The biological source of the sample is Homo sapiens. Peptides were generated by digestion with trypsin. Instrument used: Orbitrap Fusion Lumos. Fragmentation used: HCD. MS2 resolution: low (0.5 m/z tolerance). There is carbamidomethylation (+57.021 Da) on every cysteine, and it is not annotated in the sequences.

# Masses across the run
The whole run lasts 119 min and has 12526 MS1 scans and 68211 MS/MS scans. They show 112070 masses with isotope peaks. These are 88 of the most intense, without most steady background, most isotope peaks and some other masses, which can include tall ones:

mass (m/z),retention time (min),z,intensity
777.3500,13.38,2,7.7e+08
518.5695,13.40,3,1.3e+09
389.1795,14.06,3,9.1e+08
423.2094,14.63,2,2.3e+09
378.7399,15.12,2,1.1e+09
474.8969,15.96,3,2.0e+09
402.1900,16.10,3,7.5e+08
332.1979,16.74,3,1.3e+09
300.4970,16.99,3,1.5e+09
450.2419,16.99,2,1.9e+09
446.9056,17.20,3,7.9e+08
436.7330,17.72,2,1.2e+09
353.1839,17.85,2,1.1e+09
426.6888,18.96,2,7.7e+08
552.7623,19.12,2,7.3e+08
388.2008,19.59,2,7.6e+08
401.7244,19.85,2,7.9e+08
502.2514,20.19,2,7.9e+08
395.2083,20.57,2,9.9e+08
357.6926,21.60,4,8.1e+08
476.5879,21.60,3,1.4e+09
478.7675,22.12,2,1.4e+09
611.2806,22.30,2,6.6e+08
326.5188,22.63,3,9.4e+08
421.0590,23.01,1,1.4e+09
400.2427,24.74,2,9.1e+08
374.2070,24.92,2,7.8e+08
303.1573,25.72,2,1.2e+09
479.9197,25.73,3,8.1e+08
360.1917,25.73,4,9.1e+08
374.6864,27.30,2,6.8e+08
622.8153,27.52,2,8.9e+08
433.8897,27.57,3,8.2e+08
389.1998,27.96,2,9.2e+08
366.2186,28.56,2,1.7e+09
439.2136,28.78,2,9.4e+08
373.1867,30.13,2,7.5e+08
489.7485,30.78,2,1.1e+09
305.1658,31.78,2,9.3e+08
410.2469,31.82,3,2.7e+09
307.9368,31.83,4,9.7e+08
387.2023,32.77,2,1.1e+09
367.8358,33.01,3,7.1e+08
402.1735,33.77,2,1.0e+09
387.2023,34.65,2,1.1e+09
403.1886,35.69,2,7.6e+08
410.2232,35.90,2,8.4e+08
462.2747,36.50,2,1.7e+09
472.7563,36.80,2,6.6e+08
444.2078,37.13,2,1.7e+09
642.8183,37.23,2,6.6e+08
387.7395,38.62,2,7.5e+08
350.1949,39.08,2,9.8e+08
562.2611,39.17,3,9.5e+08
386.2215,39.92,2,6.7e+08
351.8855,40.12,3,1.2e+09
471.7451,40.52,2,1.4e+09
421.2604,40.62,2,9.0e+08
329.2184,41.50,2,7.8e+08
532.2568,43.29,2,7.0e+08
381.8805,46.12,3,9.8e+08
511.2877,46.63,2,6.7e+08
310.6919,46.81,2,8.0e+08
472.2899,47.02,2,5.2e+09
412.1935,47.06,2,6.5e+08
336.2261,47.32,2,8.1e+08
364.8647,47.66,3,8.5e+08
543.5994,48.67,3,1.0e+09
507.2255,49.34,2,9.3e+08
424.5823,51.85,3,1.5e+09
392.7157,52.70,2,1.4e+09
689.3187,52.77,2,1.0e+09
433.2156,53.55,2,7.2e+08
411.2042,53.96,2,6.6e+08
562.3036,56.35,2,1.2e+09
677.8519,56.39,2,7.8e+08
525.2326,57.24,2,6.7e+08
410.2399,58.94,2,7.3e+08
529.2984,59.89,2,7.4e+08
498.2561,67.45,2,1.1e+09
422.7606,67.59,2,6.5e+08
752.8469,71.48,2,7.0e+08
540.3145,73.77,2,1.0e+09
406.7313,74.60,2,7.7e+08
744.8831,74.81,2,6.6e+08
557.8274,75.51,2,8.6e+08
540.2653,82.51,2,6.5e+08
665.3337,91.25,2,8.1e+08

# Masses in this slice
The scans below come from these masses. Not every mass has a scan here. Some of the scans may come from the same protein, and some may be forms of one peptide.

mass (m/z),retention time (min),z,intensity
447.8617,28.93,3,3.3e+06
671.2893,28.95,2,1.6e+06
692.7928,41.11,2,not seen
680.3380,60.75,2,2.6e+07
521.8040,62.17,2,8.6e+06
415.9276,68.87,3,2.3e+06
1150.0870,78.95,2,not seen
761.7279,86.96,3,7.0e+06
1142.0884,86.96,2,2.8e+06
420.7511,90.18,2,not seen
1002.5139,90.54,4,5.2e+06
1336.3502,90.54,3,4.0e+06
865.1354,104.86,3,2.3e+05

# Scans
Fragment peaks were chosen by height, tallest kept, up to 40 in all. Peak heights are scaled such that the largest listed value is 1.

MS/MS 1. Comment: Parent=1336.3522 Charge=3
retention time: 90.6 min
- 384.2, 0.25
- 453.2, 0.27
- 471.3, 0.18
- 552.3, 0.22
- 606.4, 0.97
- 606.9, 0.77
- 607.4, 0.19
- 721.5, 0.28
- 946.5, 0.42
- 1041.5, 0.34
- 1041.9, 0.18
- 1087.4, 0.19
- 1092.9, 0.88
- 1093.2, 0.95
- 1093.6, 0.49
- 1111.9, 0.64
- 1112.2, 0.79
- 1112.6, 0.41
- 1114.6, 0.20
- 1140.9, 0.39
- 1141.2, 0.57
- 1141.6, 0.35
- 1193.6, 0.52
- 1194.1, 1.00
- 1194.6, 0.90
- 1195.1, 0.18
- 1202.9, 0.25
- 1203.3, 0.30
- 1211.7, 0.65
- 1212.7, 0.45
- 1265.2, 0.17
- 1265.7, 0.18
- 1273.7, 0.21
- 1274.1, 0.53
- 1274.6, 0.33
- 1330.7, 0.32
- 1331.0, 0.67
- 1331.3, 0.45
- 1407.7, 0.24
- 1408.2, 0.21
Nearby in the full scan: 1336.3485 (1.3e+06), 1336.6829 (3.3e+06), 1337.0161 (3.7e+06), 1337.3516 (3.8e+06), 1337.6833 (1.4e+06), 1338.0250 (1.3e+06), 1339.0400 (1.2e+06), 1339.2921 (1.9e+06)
Ion assignments: 721.5 y6, 946.5 y8 +PQ, 1114.6 y10 +PA, 1211.7 y11 +P, 1194.1 y22^2, 1274.1 y23^2 +C, 1407.7 y26^2 +PGL, 1041.5 y30^3, 1092.9 y32^3 +PG, 1111.9 y33^3 +G, 1140.9 y34^3 +S, 1202.9 y36^3 +SV, 1194.6 b14, 384.2 b4-18, 471.3 b5-18, 1274.6 b15-17, 606.4 y5-18 or y11^2, 1212.7 y11 iso1
Best match: SQSVSVSGPGPGPGPGLCPGPNVLLNQQNPPAPQPQHLAR (0.60)
Protein: Cleavage stimulation factor subunit 2 tau variant (CSTF2T, Q9H0L4), if the peptide is right

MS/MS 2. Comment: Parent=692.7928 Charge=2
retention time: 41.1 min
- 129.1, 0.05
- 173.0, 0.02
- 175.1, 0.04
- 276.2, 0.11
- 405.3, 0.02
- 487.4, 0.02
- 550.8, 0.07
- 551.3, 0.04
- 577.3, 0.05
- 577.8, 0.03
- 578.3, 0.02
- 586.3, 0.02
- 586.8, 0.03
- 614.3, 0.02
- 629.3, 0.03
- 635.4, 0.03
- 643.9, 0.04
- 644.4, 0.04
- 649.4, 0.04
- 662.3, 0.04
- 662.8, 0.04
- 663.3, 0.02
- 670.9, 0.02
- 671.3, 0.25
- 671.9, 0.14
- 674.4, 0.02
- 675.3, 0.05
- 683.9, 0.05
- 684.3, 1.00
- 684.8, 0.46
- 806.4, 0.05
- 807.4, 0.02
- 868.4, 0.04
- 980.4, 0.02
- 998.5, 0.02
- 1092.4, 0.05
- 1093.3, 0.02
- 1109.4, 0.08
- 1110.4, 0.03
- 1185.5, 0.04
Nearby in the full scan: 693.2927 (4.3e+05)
Ion assignments: 175.1 y1 +R, 276.2 y2 +T, 405.3 y3 +E, 868.4 y7, 1185.5 y10 +GME, 1109.4 b9, 1092.4 b9-17, 683.9 precursor-18^2, 1093.3 b9-17 iso1
Best match: (carb)-RGMETCAMETR (0.80)
Protein: Cleavage stimulation factor subunit 2 tau variant (CSTF2T, Q9H0L4), if the peptide is right

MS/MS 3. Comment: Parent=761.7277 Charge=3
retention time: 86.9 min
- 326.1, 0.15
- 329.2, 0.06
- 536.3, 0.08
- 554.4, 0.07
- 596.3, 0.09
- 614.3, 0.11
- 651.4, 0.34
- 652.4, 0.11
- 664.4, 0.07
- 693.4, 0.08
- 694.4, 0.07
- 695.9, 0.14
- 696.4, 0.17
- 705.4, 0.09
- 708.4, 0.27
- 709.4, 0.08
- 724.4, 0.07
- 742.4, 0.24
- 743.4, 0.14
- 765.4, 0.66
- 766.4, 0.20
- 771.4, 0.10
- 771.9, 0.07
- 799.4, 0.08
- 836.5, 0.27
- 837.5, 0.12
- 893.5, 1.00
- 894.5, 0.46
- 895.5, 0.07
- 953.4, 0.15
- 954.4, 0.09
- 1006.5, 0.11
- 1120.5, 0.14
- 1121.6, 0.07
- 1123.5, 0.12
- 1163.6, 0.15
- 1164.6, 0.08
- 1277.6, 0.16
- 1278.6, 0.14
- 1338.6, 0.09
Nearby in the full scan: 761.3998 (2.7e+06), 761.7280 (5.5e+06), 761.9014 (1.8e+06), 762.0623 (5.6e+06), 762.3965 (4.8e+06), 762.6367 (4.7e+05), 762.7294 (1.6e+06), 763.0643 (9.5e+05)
Ion assignments: 329.2 y3 +GPR, 554.4 y5 +PQ, 651.4 y6 +P, 326.1 y6^2, 708.4 y7 +G, 765.4 y8 +G, 836.5 y9 +A, 893.5 y10 +G, 1006.5 y11 +I, 1120.5 y12 +N, 771.9 y17^2, 614.3 b7, 742.4 b8 +Q, 799.4 b9 +G, 953.4 b11 +PG, 1163.6 b13 +PI, 1277.6 b14 +N, 695.9 b15^2 +I, 536.3 y5-18, 596.3 b7-18, 652.4 y6 iso1, 709.4 y7 iso1, 743.4 b8 iso1, 766.4 y8 iso1, 837.5 y9 iso1, 894.5 y10 iso1, 954.4 b11 iso1, 1121.6 y12 iso1, 1164.6 b13 iso1, 1278.6 b14 iso1
Best match: GPMTGGIQGPGPINIGAGGPPQGPR (0.99)
Protein: Cleavage stimulation factor subunit 2 tau variant (CSTF2T, Q9H0L4)

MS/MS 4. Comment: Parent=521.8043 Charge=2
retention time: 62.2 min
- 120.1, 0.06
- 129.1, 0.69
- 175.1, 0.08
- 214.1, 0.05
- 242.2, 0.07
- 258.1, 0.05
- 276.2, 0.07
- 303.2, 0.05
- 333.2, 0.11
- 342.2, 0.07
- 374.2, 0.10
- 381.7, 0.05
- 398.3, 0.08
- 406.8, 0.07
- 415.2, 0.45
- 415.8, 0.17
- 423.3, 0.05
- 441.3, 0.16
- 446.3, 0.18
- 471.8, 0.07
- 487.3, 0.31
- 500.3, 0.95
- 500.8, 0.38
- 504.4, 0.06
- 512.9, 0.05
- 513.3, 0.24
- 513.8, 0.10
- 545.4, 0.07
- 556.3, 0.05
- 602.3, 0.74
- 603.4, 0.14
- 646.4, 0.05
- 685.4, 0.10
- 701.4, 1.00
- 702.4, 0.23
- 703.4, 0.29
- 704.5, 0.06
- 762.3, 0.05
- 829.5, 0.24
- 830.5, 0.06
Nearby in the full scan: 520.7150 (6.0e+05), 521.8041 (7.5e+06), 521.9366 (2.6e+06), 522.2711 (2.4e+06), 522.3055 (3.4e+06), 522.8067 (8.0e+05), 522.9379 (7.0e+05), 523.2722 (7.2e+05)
Ion assignments: 175.1 y1 +R, 303.2 y2 +Q, 374.2 y3 +A, 487.3 y4 +L, 602.3 y5 +D, 701.4 y6 +V, 829.5 y7 +K, 415.2 y7^2, 471.8 y8^2 +L, 214.1 b2 +(carb)-GL, 342.2 b3 +K, 441.3 b4 +V, 556.3 b5 +D, 423.3 b4-18, 512.9 precursor-18^2, 603.4 y5 iso1, 702.4 y6 iso1, 830.5 y7 iso1
Best match: (carb)-GLKVDLAQR (0.80)
Protein: Heterogeneous nuclear ribonucleoprotein U-like protein 2 (HNRNPUL2, Q1KMD3), if the peptide is right

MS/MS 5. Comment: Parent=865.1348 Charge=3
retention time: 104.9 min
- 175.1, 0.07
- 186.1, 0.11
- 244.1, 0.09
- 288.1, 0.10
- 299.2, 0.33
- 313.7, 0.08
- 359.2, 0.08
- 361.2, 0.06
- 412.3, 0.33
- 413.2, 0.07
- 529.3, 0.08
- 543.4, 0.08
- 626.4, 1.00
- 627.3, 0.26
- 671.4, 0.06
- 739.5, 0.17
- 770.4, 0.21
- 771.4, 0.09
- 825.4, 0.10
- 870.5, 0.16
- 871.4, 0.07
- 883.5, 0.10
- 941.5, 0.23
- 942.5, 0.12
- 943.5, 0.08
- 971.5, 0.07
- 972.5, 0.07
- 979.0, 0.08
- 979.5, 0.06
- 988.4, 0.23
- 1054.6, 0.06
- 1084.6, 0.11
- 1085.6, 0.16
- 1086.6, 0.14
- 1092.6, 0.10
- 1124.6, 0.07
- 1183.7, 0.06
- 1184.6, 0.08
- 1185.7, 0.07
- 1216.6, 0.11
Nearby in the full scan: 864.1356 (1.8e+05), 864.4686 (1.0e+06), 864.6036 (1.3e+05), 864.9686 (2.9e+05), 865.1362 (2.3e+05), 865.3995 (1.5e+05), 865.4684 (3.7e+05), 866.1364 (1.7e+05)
Ion assignments: 175.1 y1 +R, 529.3 y4 +PEQ, 626.4 y5 +P, 313.7 y5^2, 739.5 y6 +L, 870.5 y7 +M, 941.5 y8 +A, 1054.6 y9 +I, 186.1 b2 +(carb)-AA, 299.2 b3 +L, 412.3 b4 +I, 543.4 b5 +M, 671.4 b6 +Q, 770.4 b7 +V, 883.5 b8 +L, 1124.6 b10 +QL, 413.2 b4 iso1, 627.3 y5 iso1, 771.4 b7 iso1, 871.4 y7 iso1, 942.5 y8 iso1
Best match: (carb)-AALIMQVLQLTADQIAMLPPEQR (0.85)
Protein: Cleavage stimulation factor subunit 2 tau variant (CSTF2T, Q9H0L4) (or a close relative)

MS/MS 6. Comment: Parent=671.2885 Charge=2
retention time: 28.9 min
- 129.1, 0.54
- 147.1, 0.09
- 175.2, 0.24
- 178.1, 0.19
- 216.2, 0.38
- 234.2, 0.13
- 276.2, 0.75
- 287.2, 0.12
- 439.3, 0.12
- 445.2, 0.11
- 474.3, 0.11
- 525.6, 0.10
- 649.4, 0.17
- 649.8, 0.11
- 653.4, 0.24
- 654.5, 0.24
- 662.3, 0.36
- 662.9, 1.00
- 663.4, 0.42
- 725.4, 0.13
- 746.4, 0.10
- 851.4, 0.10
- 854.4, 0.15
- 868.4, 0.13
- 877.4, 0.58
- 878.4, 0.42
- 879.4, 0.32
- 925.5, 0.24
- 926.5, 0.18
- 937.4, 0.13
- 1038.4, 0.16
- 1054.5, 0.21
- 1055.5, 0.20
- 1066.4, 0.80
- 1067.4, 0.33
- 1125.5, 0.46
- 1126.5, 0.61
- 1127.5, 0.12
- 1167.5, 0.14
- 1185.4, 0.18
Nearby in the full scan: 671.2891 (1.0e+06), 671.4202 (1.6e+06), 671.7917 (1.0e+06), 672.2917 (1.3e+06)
Ion assignments: 175.2 y1 +R, 276.2 y2 +T, 868.4 y7, 1185.4 y10 +GME, 474.3 b4, 937.4 b8, 1066.4 b9 +E, 1167.5 b10 +T, 851.4 y7-17, 129.1 a1, 1038.4 a9, 662.3 precursor-18^2, 1067.4 b9 iso1
Best match: RGMETCAMETR (0.99)
Protein: Cleavage stimulation factor subunit 2 tau variant (CSTF2T, Q9H0L4)

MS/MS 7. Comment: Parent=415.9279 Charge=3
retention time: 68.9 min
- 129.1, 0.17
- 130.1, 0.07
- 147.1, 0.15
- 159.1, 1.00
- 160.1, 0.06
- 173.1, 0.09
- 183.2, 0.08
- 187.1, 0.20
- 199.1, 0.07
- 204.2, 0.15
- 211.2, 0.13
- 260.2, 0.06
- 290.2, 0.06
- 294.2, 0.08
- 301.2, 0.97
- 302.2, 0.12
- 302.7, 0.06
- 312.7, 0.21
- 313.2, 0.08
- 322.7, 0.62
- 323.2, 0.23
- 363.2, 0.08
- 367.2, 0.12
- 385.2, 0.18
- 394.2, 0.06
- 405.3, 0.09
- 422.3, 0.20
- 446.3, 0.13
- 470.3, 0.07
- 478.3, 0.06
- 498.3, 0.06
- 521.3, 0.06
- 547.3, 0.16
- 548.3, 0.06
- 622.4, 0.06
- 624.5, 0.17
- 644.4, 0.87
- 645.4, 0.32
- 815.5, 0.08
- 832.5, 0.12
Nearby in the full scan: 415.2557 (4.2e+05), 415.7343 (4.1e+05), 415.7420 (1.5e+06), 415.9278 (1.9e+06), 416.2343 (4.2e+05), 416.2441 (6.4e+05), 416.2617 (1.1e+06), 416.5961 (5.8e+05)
Ion assignments: 147.1 y1 +K, 204.2 y2 +G, 301.2 y3 +P, 624.5 y6 +PLI, 312.7 y6^2, 363.2 y7^2 +T, 422.3 b3 +(carb)-KIH, 521.3 b4 +V, 622.4 b5 +T, 832.5 b7 +PL, 129.1 y1-18, 187.1 y2-17, 405.3 b3-17, 302.7 b5-18^2, 815.5 b7-17, 394.2 a3
Best match: (carb)-KIHVTPLIPGK (0.70); alternatively K(carb)IHVTPLIPGK (0.05)
Protein: Cleavage stimulation factor subunit 2 tau variant (CSTF2T, Q9H0L4), if the peptide is right

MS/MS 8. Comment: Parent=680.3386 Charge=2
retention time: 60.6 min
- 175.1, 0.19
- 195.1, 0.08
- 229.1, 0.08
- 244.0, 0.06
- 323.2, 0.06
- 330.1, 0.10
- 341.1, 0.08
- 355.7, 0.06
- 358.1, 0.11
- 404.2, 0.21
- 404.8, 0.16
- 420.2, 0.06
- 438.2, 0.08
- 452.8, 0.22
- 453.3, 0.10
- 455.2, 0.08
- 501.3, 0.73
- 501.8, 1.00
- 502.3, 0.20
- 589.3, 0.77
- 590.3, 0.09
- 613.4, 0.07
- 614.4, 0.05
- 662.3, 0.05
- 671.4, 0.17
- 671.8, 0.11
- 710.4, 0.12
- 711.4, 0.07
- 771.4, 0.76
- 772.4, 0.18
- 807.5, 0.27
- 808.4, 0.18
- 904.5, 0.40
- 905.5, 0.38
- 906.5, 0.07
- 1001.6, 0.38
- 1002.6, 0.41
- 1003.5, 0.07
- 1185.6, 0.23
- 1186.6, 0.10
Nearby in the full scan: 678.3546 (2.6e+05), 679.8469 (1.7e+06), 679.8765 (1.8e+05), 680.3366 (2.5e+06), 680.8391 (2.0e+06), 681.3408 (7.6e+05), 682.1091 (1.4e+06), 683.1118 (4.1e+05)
Ion assignments: no assignments
Best match: no reliable match

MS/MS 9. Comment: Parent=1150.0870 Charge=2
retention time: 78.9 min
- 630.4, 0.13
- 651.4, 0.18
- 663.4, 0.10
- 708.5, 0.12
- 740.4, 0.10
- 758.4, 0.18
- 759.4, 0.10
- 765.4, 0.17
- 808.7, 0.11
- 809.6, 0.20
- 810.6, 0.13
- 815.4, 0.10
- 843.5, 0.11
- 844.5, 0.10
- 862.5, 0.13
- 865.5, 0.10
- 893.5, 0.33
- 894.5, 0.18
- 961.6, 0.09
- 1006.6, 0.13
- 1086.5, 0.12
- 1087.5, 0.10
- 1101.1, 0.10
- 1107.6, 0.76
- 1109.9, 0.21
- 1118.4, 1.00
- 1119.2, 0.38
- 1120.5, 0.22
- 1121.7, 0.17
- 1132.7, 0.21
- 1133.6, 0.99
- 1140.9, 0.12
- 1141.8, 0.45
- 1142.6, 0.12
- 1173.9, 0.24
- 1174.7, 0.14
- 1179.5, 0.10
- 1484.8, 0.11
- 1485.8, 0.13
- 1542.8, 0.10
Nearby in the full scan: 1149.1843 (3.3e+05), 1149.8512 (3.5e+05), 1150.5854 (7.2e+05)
Against scan 3, the neutral mass is about 16.00 Da heavier. The peaks in common include scan 3's y6, y7, y8, y10, y11 and y12. Moved by the same mass: that scan's b7 to 630.4, b8 to 758.4, b9 to 815.4.
Ion assignments: 651.4 y6, 708.5 y7 +G, 765.4 y8 +G, 893.5 y10 +GA, 1006.6 y11 +I, 1120.5 y12 +N, 1484.8 y16, 630.4 b7, 758.4 b8 +Q, 815.4 b9 +G, 740.4 b8-18, 759.4 b8 iso1, 1121.7 y12 iso1, 1485.8 y16 iso1
Best match: GPM(ox)TGGIQGPGPINIGAGGPPQGPR (0.90)
Protein: Cleavage stimulation factor subunit 2 tau variant (CSTF2T, Q9H0L4)

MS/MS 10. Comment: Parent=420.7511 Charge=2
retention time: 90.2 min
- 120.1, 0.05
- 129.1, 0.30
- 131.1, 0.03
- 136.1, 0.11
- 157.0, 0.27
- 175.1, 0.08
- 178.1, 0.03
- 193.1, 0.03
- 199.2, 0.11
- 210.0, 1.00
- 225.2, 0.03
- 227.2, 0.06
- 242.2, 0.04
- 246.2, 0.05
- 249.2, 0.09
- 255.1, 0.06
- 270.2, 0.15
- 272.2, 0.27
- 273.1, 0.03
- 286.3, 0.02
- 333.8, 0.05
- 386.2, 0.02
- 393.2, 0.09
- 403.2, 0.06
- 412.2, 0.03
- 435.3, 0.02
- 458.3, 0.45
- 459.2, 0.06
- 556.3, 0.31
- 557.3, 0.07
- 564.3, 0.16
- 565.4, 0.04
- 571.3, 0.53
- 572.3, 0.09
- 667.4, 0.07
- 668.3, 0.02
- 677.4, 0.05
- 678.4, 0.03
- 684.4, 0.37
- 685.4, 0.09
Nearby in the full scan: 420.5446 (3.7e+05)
Ion assignments: 175.1 y1 +R, 272.2 y2 +P, 458.3 y4 +GE, 571.3 y5 +I, 286.3 y5^2, 684.4 y6 +L, 157.0 b1 +(carb)-L, 270.2 b2 +L, 255.1 y2-17, 667.4 y6-17, 129.1 a1, 242.2 a2, 459.2 y4 iso1, 572.3 y5 iso1, 668.3 y6-17 iso1, 685.4 y6 iso1
Best match: (carb)-LLIGEPR (0.85)
Protein: Cleavage stimulation factor subunit 2 tau variant (CSTF2T, Q9H0L4)

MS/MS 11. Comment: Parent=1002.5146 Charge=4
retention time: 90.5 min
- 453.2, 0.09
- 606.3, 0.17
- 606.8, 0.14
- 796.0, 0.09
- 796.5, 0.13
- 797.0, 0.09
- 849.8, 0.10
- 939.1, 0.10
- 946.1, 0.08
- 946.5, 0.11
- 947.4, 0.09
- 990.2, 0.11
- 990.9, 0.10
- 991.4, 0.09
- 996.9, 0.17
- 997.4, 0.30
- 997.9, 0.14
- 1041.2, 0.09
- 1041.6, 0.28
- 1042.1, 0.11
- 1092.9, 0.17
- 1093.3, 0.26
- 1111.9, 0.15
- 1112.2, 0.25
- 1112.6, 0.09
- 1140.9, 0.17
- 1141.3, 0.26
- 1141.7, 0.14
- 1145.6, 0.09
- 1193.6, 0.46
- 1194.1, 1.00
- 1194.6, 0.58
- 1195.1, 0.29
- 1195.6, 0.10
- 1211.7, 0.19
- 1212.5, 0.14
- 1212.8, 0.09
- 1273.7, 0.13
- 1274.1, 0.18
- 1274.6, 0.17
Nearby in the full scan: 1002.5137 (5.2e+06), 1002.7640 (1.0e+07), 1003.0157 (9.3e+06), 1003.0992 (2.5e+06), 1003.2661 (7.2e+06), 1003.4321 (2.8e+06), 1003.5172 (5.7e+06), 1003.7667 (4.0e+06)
Ion assignments: 946.5 y8, 1211.7 y11 +PPA, 1145.6 y21^2, 1194.1 y22^2 +P, 1274.1 y23^2 +C, 990.2 y28^3, 1041.2 y30^3 +PG, 1092.9 y32^3 +PG, 1111.9 y33^3 +G, 1140.9 y34^3 +S, 1194.6 b14, 1274.6 b15-17, 606.3 y11^2 or y5-18, 1212.5 y11 iso1
Best match: SQSVSVSGPGPGPGPGLCPGPNVLLNQQNPPAPQPQHLAR (0.90)
Protein: Cleavage stimulation factor subunit 2 tau variant (CSTF2T, Q9H0L4)

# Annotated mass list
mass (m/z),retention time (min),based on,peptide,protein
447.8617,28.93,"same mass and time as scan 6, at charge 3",RGMETCAMETR,CSTF2T
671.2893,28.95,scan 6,RGMETCAMETR,CSTF2T
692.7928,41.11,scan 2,(carb)-RGMETCAMETR (uncertain),"CSTF2T, if the peptide is right"
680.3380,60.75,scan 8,unknown,-
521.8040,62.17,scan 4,(carb)-GLKVDLAQR (uncertain),"HNRNPUL2, if the peptide is right"
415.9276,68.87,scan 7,(carb)-KIHVTPLIPGK (uncertain),"CSTF2T, if the peptide is right"
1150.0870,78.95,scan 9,GPM(ox)TGGIQGPGPINIGAGGPPQGPR,CSTF2T
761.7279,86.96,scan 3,GPMTGGIQGPGPINIGAGGPPQGPR,CSTF2T
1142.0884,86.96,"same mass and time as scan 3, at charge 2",GPMTGGIQGPGPINIGAGGPPQGPR,CSTF2T
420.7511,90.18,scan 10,(carb)-LLIGEPR,CSTF2T
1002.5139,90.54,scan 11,SQSVSVSGPGPGPGPGLCPGPNVLLNQQNPPAPQPQHLAR,CSTF2T
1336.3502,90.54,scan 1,SQSVSVSGPGPGPGPGLCPGPNVLLNQQNPPAPQPQHLAR (uncertain),"CSTF2T, if the peptide is right"
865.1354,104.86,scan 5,(carb)-AALIMQVLQLTADQIAMLPPEQR,CSTF2T (or a close relative)

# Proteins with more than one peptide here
- Scans 3, 5, 6, 9, 10 and 11: 5 peptides of Cleavage stimulation factor subunit 2 tau variant (CSTF2T, Q9H0L4). These scans cover residues 205-244, 390-396, 436-446, 469-493 and 577-599 of its 616 residues. 1 of the peptides could also come from a close relative. Scans 1, 2 and 7 may belong here too.